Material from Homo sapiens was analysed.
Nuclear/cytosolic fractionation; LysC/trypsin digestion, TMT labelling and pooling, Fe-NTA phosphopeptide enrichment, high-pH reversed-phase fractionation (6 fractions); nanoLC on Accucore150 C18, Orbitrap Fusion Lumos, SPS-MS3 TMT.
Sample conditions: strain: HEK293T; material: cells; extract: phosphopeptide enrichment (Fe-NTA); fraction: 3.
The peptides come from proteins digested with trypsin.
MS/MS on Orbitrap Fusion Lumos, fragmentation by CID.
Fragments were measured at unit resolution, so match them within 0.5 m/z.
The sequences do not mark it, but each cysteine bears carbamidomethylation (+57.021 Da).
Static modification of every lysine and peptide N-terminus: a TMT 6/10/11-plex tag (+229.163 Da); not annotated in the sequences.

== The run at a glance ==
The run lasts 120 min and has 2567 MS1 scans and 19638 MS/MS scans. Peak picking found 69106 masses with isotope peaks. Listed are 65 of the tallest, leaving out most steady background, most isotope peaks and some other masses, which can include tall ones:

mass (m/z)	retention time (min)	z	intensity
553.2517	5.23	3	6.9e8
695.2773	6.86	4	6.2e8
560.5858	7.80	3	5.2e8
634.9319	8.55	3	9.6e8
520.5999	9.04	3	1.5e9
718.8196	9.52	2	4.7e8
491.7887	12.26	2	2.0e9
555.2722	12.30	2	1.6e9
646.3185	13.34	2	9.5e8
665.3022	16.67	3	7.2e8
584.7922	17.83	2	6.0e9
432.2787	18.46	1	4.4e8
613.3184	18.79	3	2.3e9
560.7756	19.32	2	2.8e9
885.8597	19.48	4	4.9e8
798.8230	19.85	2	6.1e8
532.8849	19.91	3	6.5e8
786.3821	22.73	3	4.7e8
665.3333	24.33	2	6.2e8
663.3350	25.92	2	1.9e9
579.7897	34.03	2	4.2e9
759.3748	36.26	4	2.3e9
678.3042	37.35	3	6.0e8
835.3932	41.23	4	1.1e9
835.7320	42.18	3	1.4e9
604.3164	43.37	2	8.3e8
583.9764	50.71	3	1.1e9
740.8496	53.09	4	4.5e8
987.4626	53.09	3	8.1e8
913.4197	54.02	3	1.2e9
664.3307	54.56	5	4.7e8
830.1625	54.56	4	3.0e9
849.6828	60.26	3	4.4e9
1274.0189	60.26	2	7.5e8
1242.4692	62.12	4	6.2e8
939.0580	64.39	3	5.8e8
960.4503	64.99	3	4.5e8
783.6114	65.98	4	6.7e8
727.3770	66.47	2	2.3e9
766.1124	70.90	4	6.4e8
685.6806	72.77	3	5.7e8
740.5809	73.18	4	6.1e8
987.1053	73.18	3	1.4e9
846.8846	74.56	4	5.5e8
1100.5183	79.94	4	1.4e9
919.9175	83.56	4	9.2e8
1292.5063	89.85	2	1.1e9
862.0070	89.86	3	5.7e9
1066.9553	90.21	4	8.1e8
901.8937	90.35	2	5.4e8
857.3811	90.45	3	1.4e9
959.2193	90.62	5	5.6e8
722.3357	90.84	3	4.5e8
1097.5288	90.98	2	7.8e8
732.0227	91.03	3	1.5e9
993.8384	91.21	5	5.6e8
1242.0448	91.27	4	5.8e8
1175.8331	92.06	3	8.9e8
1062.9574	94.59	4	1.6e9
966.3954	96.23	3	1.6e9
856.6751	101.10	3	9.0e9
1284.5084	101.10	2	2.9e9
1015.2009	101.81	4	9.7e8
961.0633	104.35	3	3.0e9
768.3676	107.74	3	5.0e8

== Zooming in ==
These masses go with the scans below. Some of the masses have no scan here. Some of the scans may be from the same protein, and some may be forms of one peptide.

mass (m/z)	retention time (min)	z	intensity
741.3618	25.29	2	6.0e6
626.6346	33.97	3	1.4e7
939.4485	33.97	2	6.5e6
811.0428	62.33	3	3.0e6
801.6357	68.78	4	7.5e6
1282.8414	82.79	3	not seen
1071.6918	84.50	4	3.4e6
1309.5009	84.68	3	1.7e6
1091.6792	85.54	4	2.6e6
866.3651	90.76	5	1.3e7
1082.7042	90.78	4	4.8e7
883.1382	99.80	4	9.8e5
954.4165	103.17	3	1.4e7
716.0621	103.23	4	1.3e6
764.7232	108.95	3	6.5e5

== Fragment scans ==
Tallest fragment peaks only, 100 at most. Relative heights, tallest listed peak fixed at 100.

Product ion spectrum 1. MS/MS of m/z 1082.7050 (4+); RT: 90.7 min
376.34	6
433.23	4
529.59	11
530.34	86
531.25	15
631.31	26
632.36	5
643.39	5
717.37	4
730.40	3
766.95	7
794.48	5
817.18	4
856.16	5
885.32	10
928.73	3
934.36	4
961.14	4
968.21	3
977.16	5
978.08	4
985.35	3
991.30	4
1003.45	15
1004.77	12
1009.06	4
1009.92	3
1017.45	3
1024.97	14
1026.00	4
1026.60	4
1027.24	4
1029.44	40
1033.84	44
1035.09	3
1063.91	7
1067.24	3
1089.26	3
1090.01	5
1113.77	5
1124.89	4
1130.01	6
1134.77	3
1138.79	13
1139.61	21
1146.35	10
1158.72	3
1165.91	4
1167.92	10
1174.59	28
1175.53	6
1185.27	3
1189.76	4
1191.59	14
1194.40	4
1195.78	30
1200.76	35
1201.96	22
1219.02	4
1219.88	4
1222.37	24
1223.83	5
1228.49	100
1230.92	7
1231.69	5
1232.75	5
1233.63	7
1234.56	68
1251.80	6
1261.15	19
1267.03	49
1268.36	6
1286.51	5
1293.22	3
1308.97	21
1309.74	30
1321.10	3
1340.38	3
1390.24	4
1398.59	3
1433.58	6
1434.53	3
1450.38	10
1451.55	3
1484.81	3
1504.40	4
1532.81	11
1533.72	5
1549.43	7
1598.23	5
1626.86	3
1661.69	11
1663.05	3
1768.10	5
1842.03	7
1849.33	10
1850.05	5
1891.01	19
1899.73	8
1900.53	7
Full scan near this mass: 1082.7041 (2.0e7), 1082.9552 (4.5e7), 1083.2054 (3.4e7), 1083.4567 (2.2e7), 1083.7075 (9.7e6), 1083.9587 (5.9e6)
Fragment matches: [(376.34, "y1"), (433.23, "y2"), (530.34, "y3"), (531.25, "y3 13C"), (631.31, "y4"), (632.36, "y4 13C"), (643.39, "b4"), (730.40, "b5"), (794.48, "y5"), (885.32, "y13-H3PO4++"), (1003.45, "b8"), (1024.97, "b17++"), (1138.79, "b19++ or y28-H3PO4+++"), (1174.59, "b20++"), (1222.37, "b21-H2O++"), (1286.51, "b11"), (1308.97, "b22++"), (1398.59, "y21++"), (1433.58, "b12"), (1434.53, "b12 13C"), (1450.38, "b24++"), (1484.81, "b25-H3PO4++"), (1532.81, "b13"), (1549.43, "b26-H3PO4++"), (1598.23, "b26++"), (1626.86, "b27++"), (1661.69, "b14"), (1849.33, "b30++"), (1891.01, "b31-H2O++"), (1899.73, "b31++ or b32-H3PO4++")]
Possible sequences:
1. QLGDSSGEGPEFVEEEEEVALRS(+79.97)DS(+79.97)EGS(+79.97)DYTPGK 0.90
Source protein: Chromodomain-helicase-DNA-binding protein 4 (CHD4, Q14839)

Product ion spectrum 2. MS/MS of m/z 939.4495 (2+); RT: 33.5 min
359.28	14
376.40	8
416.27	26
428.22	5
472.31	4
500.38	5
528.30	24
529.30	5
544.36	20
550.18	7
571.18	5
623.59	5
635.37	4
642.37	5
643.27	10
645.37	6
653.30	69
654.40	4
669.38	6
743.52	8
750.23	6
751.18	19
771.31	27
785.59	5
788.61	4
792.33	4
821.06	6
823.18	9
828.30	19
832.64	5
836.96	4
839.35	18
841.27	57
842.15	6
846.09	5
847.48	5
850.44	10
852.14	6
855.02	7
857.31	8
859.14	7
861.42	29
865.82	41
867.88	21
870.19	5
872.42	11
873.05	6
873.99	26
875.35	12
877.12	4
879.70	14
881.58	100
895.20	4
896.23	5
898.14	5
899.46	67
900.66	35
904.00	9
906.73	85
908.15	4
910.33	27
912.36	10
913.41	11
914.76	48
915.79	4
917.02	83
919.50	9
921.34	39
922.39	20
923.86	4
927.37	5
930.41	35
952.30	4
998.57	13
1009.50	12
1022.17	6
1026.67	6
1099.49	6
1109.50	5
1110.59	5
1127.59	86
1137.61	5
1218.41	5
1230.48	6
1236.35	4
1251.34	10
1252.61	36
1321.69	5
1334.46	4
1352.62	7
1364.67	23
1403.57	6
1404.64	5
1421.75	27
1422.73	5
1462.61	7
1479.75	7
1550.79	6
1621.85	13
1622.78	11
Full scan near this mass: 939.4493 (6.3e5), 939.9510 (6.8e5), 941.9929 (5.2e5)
Fragment matches: [(359.28, "y3"), (416.27, "b2"), (428.22, "y4-H3PO4"), (643.27, "b4"), (653.30, "y6-H3PO4"), (743.52, "a5"), (751.18, "y6"), (771.31, "b5"), (828.30, "b6"), (839.35, "y8-H3PO4"), (913.41, "a7"), (930.41, "p-H2O++"), (952.30, "y9-H3PO4"), (998.57, "b8"), (1009.50, "y10-H3PO4"), (1109.50, "b9-H2O"), (1110.59, "b9-NH3"), (1127.59, "b9"), (1137.61, "y11-H3PO4"), (1218.41, "y11-NH3"), (1352.62, "b11"), (1364.67, "y13-H3PO4"), (1421.75, "b12-H3PO4"), (1422.73, "b12-H3PO4 13C"), (1462.61, "y13"), (1479.75, "y14-H3PO4")]
Possible sequences:
1. ADLNQGIGEPQS(+79.97)PSR 0.95
2. ADLNQGIGEPQSPS(+79.97)R 0.05
Same sequence; the site is what is uncertain.
Source protein: EF-hand domain-containing protein D2 (EFHD2, Q96C19)

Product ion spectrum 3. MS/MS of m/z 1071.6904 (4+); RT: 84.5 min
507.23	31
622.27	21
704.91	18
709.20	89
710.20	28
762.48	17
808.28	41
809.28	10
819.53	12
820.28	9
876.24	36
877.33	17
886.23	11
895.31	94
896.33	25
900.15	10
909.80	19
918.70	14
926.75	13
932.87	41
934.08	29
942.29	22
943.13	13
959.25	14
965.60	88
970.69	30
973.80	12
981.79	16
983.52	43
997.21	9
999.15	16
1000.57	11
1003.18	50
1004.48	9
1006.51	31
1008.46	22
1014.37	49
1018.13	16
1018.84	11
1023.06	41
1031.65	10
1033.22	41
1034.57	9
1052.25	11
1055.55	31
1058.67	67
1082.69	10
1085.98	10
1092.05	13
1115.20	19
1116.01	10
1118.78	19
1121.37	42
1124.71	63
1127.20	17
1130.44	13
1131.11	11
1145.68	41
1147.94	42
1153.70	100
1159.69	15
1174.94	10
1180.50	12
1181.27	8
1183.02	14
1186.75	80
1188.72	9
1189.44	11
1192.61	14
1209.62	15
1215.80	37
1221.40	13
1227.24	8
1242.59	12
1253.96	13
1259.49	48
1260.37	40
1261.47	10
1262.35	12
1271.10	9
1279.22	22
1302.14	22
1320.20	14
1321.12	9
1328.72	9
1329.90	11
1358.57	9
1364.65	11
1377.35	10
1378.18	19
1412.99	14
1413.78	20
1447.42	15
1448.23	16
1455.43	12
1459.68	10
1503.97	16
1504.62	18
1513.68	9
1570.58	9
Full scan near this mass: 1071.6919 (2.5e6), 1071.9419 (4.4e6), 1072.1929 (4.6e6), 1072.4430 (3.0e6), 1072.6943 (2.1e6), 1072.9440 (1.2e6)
Fragment matches: [(507.23, "y5"), (622.27, "y6"), (704.91, "b7++"), (709.20, "y7"), (710.20, "y7 13C"), (762.48, "b8++"), (808.28, "y8"), (809.28, "y8 13C"), (876.24, "b10++"), (895.31, "y9"), (896.33, "y9 13C"), (983.52, "b12++"), (999.15, "b13-H3PO4++"), (1209.62, "y22++"), (1259.49, "y12"), (1260.37, "y12 13C"), (1262.35, "b16++"), (1271.10, "b17-H3PO4++"), (1320.20, "b17++"), (1328.72, "b18-H3PO4++"), (1412.99, "b19++"), (1459.68, "y14"), (1570.58, "b22++")]
Possible sequences:
1. KRSS(+79.97)S(+79.97)EDDDLDVES(+79.97)DFDDASINSYSVSDGSTSR 0.35
2. KRS(+79.97)SS(+79.97)EDDDLDVES(+79.97)DFDDASINSYSVSDGSTSR 0.35
3. KRS(+79.97)S(+79.97)SEDDDLDVES(+79.97)DFDDASINSYSVSDGSTSR 0.30
Same sequence; the site is what is uncertain.
Source protein: Chromodomain-helicase-DNA-binding protein 4 (CHD4, Q14839)

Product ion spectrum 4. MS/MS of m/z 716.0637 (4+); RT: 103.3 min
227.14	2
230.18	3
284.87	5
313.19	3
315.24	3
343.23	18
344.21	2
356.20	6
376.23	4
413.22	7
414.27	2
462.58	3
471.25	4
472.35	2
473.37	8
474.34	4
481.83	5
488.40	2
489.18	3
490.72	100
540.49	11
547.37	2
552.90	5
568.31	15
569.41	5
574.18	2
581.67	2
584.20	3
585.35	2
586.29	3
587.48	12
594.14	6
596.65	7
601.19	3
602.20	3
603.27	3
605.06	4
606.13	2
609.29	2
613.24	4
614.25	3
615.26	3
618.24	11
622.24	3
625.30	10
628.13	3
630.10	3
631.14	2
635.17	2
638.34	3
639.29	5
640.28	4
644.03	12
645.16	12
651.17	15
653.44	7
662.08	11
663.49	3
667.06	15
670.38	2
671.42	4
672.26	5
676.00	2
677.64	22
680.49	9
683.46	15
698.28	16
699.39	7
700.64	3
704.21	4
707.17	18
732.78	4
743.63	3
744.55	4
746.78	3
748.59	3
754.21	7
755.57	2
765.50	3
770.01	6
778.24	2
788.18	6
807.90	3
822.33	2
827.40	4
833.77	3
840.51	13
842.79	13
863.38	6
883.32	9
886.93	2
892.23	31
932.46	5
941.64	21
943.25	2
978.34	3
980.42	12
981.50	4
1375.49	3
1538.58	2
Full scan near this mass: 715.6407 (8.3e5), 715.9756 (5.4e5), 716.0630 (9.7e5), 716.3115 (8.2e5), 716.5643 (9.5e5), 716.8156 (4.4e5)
Fragment matches: [(315.24, "a1"), (343.23, "y3 or b1"), (471.25, "y5"), (490.72, "y10++"), (540.49, "y11++"), (568.31, "y6"), (587.48, "b3"), (625.30, "y7"), (662.08, "y13++"), (827.40, "b11++"), (842.79, "b12-H3PO4++"), (863.38, "b5"), (883.32, "y9"), (892.23, "b12++ or b13-H3PO4++"), (941.64, "b13++"), (980.42, "y10"), (981.50, "y10 13C"), (1375.49, "b9"), (1538.58, "b10")]
Possible sequences:
1. LFPEFDDS(+79.97)DYDEVPEEGPGAPAR 0.99
Source protein: Arf-GAP with Rho-GAP domain, ANK repeat and PH domain-containing protein 1 (ARAP1, Q96P48)

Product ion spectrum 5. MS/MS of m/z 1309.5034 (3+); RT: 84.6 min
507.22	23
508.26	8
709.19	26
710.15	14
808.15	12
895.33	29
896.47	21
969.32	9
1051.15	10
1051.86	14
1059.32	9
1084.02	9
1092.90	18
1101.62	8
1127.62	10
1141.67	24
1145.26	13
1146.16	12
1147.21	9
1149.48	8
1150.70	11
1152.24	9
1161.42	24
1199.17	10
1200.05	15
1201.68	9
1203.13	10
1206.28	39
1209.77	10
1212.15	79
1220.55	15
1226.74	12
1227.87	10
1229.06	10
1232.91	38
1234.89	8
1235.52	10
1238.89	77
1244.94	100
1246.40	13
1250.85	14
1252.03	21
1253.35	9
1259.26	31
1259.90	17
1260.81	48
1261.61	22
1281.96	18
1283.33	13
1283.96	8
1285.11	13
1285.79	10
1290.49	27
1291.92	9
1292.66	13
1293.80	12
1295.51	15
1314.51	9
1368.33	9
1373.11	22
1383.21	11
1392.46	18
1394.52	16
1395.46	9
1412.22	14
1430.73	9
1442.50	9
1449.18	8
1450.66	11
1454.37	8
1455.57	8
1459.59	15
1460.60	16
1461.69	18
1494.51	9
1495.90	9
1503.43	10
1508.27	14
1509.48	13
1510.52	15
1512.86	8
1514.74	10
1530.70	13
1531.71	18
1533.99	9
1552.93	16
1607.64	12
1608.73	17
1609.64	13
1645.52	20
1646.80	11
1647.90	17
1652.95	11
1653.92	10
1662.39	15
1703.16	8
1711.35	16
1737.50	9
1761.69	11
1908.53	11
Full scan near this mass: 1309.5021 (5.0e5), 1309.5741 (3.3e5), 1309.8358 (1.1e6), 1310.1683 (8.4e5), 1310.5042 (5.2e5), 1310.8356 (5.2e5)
Fragment matches: [(507.22, "y5"), (508.26, "y5 13C"), (709.19, "y7 or b4-H3PO4"), (808.15, "y8"), (895.33, "y9"), (896.47, "y9 13C"), (1051.15, "b6"), (1084.02, "b15++"), (1141.67, "b16++"), (1145.26, "y11"), (1146.16, "y11 13C"), (1199.17, "b17++"), (1209.77, "y22++"), (1259.26, "y12"), (1394.52, "b9"), (1395.46, "b9 13C"), (1459.59, "y14"), (1460.60, "y14 13C"), (1510.52, "b11-H3PO4"), (1530.70, "y15"), (1645.52, "y16"), (1652.95, "b26++"), (1737.50, "b12")]
Possible sequences:
1. RS(+79.97)S(+79.97)SEDDDLDVES(+79.97)DFDDASINSYSVSDGSTSR 0.20
2. RSS(+79.97)S(+79.97)EDDDLDVES(+79.97)DFDDASINSYSVSDGSTSR 0.20
3. RS(+79.97)SS(+79.97)EDDDLDVES(+79.97)DFDDASINSYSVSDGSTSR 0.20
Same sequence; the site is what is uncertain.
Source protein: Chromodomain-helicase-DNA-binding protein 4 (CHD4, Q14839), if the peptide is right

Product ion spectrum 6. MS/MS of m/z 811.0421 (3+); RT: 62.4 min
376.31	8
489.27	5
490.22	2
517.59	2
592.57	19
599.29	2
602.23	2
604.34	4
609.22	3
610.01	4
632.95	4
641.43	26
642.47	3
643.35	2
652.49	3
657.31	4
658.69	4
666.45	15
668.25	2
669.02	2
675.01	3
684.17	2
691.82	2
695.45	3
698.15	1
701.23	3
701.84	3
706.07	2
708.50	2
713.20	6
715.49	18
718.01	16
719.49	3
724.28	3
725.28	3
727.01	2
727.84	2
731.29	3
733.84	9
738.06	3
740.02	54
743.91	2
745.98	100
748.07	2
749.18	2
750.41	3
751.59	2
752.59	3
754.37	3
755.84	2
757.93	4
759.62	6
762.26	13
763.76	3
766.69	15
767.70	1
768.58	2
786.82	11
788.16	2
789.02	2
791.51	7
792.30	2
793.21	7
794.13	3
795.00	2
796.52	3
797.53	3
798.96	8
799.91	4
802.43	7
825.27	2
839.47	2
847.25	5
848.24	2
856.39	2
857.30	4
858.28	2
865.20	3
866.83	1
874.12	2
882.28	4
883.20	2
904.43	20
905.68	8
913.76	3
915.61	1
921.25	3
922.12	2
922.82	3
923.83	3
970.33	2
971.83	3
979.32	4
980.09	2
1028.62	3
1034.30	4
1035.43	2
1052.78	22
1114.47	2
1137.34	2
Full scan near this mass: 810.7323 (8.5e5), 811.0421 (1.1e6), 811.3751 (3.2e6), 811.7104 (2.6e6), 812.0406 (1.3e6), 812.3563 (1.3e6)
Fragment matches: [(376.31, "y1"), (489.27, "y2"), (490.22, "y2 13C"), (592.57, "y8++ or y9-H3PO4++"), (604.34, "y3"), (609.22, "b3"), (641.43, "y9++"), (658.69, "b10-H3PO4++"), (715.49, "b11-H3PO4++"), (724.28, "b4"), (743.91, "b12-H3PO4++"), (766.69, "y11-H2O++ or y11-NH3++"), (882.28, "b6"), (883.20, "b6 13C"), (904.43, "y6"), (922.82, "b15-H3PO4++"), (979.32, "b16-H3PO4++")]
Possible sequences:
1. HIEDTGS(+79.97)TPS(+79.97)IGENDLK 0.40
2. HIEDTGST(+79.97)PS(+79.97)IGENDLK 0.30
3. HIEDTGS(+79.97)T(+79.97)PSIGENDLK 0.15
4. HIEDT(+79.97)GSTPS(+79.97)IGENDLK 0.10
Same sequence; the site is what is uncertain.
Source protein: Rapamycin-insensitive companion of mTOR (RICTOR, Q6R327)

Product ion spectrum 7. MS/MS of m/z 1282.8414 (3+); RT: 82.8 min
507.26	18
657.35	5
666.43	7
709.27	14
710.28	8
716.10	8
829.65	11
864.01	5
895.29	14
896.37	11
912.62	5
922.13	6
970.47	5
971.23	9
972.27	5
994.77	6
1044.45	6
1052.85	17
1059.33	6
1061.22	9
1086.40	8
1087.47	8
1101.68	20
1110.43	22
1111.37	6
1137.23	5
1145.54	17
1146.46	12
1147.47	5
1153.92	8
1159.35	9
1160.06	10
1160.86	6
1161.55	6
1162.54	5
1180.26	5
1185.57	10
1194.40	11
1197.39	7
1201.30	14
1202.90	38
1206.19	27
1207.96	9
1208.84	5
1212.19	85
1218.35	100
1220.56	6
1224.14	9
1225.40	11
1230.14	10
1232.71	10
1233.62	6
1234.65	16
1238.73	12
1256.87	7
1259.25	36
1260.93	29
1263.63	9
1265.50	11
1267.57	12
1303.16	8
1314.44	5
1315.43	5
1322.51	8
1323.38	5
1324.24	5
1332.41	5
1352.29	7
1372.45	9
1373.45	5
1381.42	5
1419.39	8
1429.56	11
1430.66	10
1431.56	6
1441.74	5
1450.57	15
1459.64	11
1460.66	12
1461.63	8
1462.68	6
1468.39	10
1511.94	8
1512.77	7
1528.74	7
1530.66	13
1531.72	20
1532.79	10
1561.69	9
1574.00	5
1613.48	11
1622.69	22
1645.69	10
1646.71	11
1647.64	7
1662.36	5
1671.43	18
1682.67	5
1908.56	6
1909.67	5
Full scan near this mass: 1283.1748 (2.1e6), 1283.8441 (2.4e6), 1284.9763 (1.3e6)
Fragment matches: [(507.26, "y5"), (666.43, "b10-H3PO4++"), (709.27, "y7"), (716.10, "b11-H3PO4++"), (829.65, "b12++"), (864.01, "b13-H3PO4++"), (895.29, "y9"), (970.47, "b14++"), (971.23, "b6"), (972.27, "b6 13C"), (994.77, "b15-H3PO4++"), (1052.85, "b16-H3PO4++"), (1086.40, "b7"), (1101.68, "b16++"), (1145.54, "y11"), (1146.46, "y11 13C"), (1159.35, "b17++"), (1160.06, "y21++"), (1185.57, "b18-H2O++"), (1194.40, "b18++"), (1201.30, "b8"), (1218.35, "y23-H3PO4++"), (1259.25, "y12"), (1314.44, "b9"), (1315.43, "b9 13C"), (1372.45, "y13"), (1373.45, "y13 13C"), (1429.56, "b10"), (1441.74, "y14-H2O"), (1459.64, "y14"), (1460.66, "y14 13C"), (1528.74, "b11"), (1530.66, "y15"), (1613.48, "b26++"), (1645.69, "y16"), (1646.71, "y16 13C")]
Possible sequences:
1. RS(+79.97)SSEDDDLDVES(+79.97)DFDDASINSYSVSDGSTSR 0.35
2. RSSS(+79.97)EDDDLDVES(+79.97)DFDDASINSYSVSDGSTSR 0.35
3. RSS(+79.97)SEDDDLDVES(+79.97)DFDDASINSYSVSDGSTSR 0.30
Same sequence; the site is what is uncertain.
Source protein: Chromodomain-helicase-DNA-binding protein 4 (CHD4, Q14839)

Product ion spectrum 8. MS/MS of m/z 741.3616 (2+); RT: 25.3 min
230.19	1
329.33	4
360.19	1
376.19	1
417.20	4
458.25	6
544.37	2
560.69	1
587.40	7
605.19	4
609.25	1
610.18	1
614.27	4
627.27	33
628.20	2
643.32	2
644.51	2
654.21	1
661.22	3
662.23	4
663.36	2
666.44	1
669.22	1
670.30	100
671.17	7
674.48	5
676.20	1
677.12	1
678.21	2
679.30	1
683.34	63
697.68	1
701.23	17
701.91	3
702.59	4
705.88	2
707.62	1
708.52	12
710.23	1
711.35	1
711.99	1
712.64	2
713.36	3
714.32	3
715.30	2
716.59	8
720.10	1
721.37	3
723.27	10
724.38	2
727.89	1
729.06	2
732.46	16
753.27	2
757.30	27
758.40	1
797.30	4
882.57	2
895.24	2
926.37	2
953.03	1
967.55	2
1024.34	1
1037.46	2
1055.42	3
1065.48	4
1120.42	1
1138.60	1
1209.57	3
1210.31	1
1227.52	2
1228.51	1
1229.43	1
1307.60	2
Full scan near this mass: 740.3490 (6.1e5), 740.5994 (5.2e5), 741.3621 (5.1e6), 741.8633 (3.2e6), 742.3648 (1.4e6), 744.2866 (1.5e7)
Fragment matches: [(329.33, "b1"), (417.20, "y4"), (458.25, "b2"), (587.40, "b3"), (627.27, "y6"), (628.20, "y6 13C"), (670.30, "b4-H2O"), (671.17, "b4-H2O 13C"), (732.46, "p-H2O++"), (757.30, "b5-H3PO4"), (758.40, "b5-H3PO4 13C"), (797.30, "y8-H3PO4"), (895.24, "y8"), (926.37, "y9-H3PO4"), (967.55, "b7-H3PO4"), (1055.42, "y10-H3PO4"), (1065.48, "b7"), (1138.60, "b9-H3PO4"), (1209.57, "b10-H3PO4")]
Possible sequences:
1. VEETS(+79.97)PLGNAR 0.55
2. VEET(+79.97)SPLGNAR 0.40
Same sequence; the site is what is uncertain.
Source protein: NK-tumor recognition protein (NKTR, P30414)

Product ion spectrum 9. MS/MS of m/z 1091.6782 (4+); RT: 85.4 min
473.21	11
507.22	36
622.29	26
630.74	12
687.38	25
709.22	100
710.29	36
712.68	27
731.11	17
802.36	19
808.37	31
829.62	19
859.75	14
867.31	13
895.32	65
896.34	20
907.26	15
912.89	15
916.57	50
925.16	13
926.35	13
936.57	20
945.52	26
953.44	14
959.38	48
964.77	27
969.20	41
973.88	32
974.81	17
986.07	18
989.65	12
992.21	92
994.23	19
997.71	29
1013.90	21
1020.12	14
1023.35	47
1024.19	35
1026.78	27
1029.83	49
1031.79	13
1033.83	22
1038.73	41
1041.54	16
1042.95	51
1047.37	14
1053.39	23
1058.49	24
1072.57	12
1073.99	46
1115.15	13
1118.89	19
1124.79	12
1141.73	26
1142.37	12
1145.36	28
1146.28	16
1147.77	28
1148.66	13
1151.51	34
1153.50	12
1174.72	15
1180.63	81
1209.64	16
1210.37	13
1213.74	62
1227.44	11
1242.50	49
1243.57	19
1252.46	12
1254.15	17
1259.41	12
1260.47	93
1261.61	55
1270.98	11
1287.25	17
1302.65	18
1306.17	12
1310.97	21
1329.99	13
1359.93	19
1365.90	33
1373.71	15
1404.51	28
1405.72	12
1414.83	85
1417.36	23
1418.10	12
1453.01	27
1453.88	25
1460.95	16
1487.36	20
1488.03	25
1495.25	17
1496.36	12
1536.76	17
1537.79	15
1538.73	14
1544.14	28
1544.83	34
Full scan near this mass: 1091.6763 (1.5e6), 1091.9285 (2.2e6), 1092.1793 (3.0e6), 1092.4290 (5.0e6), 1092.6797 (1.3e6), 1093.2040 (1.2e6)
Fragment matches: [(507.22, "y5"), (622.29, "y6"), (709.22, "y7"), (710.29, "y7 13C"), (802.36, "b8++"), (808.37, "y8"), (859.75, "b9++"), (867.31, "b10-H3PO4++"), (895.32, "y9"), (896.34, "y9 13C"), (916.57, "b10++"), (945.52, "b18+++ or y18-H2O++"), (969.20, "b19+++"), (973.88, "b11++"), (1023.35, "b12++"), (1058.49, "y10"), (1073.99, "b22+++"), (1145.36, "y11"), (1146.28, "y11 13C"), (1209.64, "y22++"), (1259.41, "y12"), (1302.65, "b16++"), (1310.97, "b17-H3PO4++"), (1359.93, "b17++"), (1373.71, "b6"), (1453.01, "b19++")]
Possible sequences:
1. KRS(+79.97)S(+79.97)S(+79.97)EDDDLDVES(+79.97)DFDDASINSYSVSDGSTSR 0.75
2. KRS(+79.97)S(+79.97)S(+79.97)EDDDLDVESDFDDAS(+79.97)INSYSVSDGSTSR 0.20
Same sequence; the site is what is uncertain.
Source protein: Chromodomain-helicase-DNA-binding protein 4 (CHD4, Q14839)

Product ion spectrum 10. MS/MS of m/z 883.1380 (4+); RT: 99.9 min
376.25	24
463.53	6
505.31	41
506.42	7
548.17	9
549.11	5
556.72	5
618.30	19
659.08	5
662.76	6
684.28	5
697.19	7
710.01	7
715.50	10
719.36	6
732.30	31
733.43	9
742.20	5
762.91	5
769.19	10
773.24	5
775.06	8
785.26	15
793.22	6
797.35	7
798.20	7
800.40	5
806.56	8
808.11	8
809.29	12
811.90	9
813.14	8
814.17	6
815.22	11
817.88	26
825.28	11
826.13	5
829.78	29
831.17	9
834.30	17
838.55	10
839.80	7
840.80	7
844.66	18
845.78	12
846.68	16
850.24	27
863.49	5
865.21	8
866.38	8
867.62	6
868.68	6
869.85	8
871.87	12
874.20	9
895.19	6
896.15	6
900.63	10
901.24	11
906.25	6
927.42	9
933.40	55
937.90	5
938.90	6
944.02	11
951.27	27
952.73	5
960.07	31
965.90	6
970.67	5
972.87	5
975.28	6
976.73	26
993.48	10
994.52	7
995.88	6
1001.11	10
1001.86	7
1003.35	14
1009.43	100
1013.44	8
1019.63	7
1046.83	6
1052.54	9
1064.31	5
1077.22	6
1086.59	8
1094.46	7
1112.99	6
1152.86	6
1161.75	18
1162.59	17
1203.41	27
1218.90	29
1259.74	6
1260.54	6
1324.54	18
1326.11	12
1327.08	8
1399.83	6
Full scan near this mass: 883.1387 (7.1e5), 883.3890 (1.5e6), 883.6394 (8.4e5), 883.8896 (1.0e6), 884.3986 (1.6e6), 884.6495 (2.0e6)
Fragment matches: [(376.25, "y1"), (505.31, "y2"), (506.42, "y2 13C"), (618.30, "y3"), (684.28, "b4"), (732.30, "y4"), (733.43, "y4 13C"), (797.35, "b5"), (960.07, "b14++"), (993.48, "y6"), (994.52, "y6 13C"), (1094.46, "y7"), (1112.99, "b18-H3PO4++"), (1161.75, "b18++"), (1218.90, "b19++"), (1326.11, "b21++")]
Possible sequences:
1. MADHLEGLS(+79.97)S(+79.97)DDEETSTDITNFNLEK 0.30
2. MADHLEGLS(+79.97)SDDEETS(+79.97)TDITNFNLEK 0.15
3. MADHLEGLSS(+79.97)DDEETS(+79.97)TDITNFNLEK 0.15
4. MADHLEGLS(+79.97)SDDEET(+79.97)STDITNFNLEK 0.05
Same sequence; the site is what is uncertain.
Source protein: PAX3- and PAX7-binding protein 1 (PAXBP1, Q9Y5B6), if the peptide is right

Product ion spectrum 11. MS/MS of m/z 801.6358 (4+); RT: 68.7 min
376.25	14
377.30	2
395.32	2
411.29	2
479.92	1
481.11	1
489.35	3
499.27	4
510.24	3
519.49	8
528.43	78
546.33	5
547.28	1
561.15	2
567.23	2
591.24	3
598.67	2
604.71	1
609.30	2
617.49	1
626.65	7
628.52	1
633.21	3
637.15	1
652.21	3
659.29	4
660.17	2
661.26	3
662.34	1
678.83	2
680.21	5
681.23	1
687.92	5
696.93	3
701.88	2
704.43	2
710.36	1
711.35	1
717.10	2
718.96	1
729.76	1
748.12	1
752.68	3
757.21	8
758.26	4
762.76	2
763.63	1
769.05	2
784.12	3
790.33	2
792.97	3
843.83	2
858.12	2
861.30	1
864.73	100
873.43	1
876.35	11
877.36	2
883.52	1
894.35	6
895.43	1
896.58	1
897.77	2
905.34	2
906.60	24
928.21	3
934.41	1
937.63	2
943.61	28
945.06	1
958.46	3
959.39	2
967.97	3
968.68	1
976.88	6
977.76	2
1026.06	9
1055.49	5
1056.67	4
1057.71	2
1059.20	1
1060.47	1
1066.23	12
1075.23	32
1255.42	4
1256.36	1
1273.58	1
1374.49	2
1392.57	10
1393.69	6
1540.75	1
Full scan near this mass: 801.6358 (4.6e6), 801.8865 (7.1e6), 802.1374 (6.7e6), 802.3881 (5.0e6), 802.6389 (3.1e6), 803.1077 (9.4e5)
Fragment matches: [(376.25, "y1"), (377.30, "y1 13C"), (489.35, "y2"), (519.49, "y8-H2O++"), (528.43, "y8++"), (546.33, "y3"), (547.28, "y3 13C"), (591.24, "b3-H2O"), (661.26, "y4"), (662.34, "y4 13C"), (876.35, "b6-H2O"), (877.36, "b6-H2O 13C"), (894.35, "b6"), (895.43, "b6 13C"), (906.60, "y15++"), (958.46, "y7"), (959.39, "y7 13C"), (967.97, "b16-H2O++"), (1026.06, "b18-H3PO4++"), (1055.49, "y8"), (1066.23, "b18-H2O++"), (1075.23, "b18++"), (1374.49, "b11-H2O"), (1392.57, "b11"), (1393.69, "b11 13C")]
Possible sequences:
1. T(+79.97)PTPSTPGDTQPNT(+79.97)PAPVPPAEDGIK 0.70
2. TPT(+79.97)PSTPGDTQPNT(+79.97)PAPVPPAEDGIK 0.20
Same sequence; the site is what is uncertain.
Source protein: Chromodomain-helicase-DNA-binding protein 4 (CHD4, Q14839)

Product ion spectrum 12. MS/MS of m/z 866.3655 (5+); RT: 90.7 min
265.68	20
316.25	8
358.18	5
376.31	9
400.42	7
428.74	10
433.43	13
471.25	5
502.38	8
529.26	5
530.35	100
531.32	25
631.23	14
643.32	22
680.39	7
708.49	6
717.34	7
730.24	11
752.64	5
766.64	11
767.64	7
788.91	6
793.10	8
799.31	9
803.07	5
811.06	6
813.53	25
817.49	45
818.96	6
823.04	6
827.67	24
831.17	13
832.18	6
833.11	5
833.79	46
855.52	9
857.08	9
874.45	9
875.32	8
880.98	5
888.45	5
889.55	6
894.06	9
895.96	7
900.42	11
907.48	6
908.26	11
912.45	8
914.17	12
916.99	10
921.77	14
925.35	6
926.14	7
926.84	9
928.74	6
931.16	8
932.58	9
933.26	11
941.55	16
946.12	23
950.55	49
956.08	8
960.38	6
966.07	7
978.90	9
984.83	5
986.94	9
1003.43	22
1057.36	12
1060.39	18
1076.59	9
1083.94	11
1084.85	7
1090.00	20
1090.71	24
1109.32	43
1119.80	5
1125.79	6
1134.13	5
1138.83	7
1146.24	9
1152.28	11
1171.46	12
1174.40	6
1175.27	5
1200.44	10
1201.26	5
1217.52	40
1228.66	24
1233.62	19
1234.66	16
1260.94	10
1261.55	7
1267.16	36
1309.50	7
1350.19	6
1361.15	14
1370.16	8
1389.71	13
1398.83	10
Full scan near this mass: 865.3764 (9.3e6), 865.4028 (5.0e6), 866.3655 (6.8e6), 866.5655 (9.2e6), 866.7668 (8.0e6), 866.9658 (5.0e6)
Fragment matches: [(265.68, "y3++"), (316.25, "y4++"), (376.31, "y1"), (433.43, "y2"), (471.25, "b2"), (530.35, "y3"), (531.32, "y3 13C"), (631.23, "y4"), (643.32, "b4"), (730.24, "b5"), (799.31, "b6-H2O"), (817.49, "b6"), (874.45, "b7"), (1003.43, "b8"), (1060.39, "b9"), (1076.59, "y7"), (1109.32, "y26+++"), (1152.28, "y27+++"), (1174.40, "b20++"), (1398.83, "y21++")]
Possible sequences:
1. QLGDSSGEGPEFVEEEEEVALRS(+79.97)DS(+79.97)EGS(+79.97)DYTPGK 0.40
2. QLGDSSGEGPEFVEEEEEVALRS(+79.97)DS(+79.97)EGSDY(+79.97)TPGK 0.15
3. QLGDSSGEGPEFVEEEEEVALRS(+79.97)DS(+79.97)EGSDYT(+79.97)PGK 0.10
4. QLGDSSGEGPEFVEEEEEVALRSDS(+79.97)EGS(+79.97)DY(+79.97)TPGK 0.05
Same sequence; the site is what is uncertain.
Source protein: Chromodomain-helicase-DNA-binding protein 4 (CHD4, Q14839), if the peptide is right

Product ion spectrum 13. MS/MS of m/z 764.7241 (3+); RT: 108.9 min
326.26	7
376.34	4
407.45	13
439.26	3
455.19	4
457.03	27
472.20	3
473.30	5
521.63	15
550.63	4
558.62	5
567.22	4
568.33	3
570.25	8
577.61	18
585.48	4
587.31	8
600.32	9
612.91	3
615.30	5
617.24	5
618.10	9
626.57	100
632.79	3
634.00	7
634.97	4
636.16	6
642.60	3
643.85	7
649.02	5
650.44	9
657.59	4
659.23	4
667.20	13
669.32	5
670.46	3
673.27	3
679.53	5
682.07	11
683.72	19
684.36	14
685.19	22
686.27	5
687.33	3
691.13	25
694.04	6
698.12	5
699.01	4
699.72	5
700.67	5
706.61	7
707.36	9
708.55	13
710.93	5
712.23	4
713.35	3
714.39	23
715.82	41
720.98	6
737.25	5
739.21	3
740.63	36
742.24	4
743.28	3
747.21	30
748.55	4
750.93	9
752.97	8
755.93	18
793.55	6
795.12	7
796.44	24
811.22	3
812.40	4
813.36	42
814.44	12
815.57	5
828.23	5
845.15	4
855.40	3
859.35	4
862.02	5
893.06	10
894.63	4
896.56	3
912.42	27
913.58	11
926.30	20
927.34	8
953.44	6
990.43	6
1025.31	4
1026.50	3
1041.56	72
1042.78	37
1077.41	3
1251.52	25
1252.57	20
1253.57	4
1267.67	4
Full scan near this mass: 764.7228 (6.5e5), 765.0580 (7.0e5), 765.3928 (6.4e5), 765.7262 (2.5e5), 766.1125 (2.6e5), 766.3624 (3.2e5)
Fragment matches: [(407.45, "b5++ or y6++"), (577.61, "y9++ or y10-H3PO4++"), (585.48, "b3"), (587.31, "y5-H3PO4"), (626.57, "y10++"), (667.20, "y5-H2O"), (683.72, "b10++"), (685.19, "y5"), (686.27, "y5 13C"), (691.13, "y11++ or y12-H3PO4++"), (714.39, "b4"), (740.63, "b11++ or y12++"), (813.36, "y6 or b5"), (912.42, "b6"), (913.58, "b6 13C"), (926.30, "y7"), (927.34, "y7 13C"), (1041.56, "b7"), (1251.52, "y10"), (1252.57, "y10 13C"), (1267.67, "b9")]
Possible sequences:
1. ELLEVVEPEVLQDS(+79.97)LDR 0.99
Source protein: NBPF family member NBPF8 (NBPF8, Q3BBV2) (or a close relative)

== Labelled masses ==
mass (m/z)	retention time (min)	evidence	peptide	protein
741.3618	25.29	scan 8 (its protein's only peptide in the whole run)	VEETS(+79.97)PLGNAR (site uncertain)	NKTR (rests on one peptide)
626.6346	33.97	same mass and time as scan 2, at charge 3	ADLNQGIGEPQS(+79.97)PSR (site uncertain)	EFHD2
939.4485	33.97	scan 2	ADLNQGIGEPQS(+79.97)PSR (site uncertain)	EFHD2
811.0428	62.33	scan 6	HIEDTGS(+79.97)TPS(+79.97)IGENDLK (site uncertain)	RICTOR
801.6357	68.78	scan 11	T(+79.97)PTPSTPGDTQPNT(+79.97)PAPVPPAEDGIK (site uncertain)	CHD4
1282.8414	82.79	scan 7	RS(+79.97)SSEDDDLDVES(+79.97)DFDDASINSYSVSDGSTSR (site uncertain)	CHD4
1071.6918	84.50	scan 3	KRSS(+79.97)S(+79.97)EDDDLDVES(+79.97)DFDDASINSYSVSDGSTSR (site uncertain)	CHD4
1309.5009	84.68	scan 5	RS(+79.97)S(+79.97)SEDDDLDVES(+79.97)DFDDASINSYSVSDGSTSR (only a guess)	CHD4, if the peptide is right
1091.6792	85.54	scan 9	KRS(+79.97)S(+79.97)S(+79.97)EDDDLDVES(+79.97)DFDDASINSYSVSDGSTSR (site uncertain)	CHD4
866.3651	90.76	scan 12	QLGDSSGEGPEFVEEEEEVALRS(+79.97)DS(+79.97)EGS(+79.97)DYTPGK (only a guess)	CHD4, if the peptide is right
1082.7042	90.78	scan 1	QLGDSSGEGPEFVEEEEEVALRS(+79.97)DS(+79.97)EGS(+79.97)DYTPGK	CHD4
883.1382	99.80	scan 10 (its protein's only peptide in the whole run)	MADHLEGLS(+79.97)S(+79.97)DDEETSTDITNFNLEK (only a guess)	PAXBP1, if the peptide is right (rests on one peptide)
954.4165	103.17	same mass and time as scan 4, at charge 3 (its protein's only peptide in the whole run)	LFPEFDDS(+79.97)DYDEVPEEGPGAPAR	ARAP1 (rests on one peptide)
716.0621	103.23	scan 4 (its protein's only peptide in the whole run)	LFPEFDDS(+79.97)DYDEVPEEGPGAPAR	ARAP1 (rests on one peptide)
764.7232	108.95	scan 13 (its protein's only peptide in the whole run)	ELLEVVEPEVLQDS(+79.97)LDR	NBPF8 (or a close relative) (rests on one peptide)

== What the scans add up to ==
- Scans 1, 3, 7, 9 and 11: 4 peptides of Chromodomain-helicase-DNA-binding protein 4 (CHD4, Q14839). These scans cover residues 81-114, 306-338 and 1540-1565 of its 1912 residues. Scans 5 and 12 may belong here too.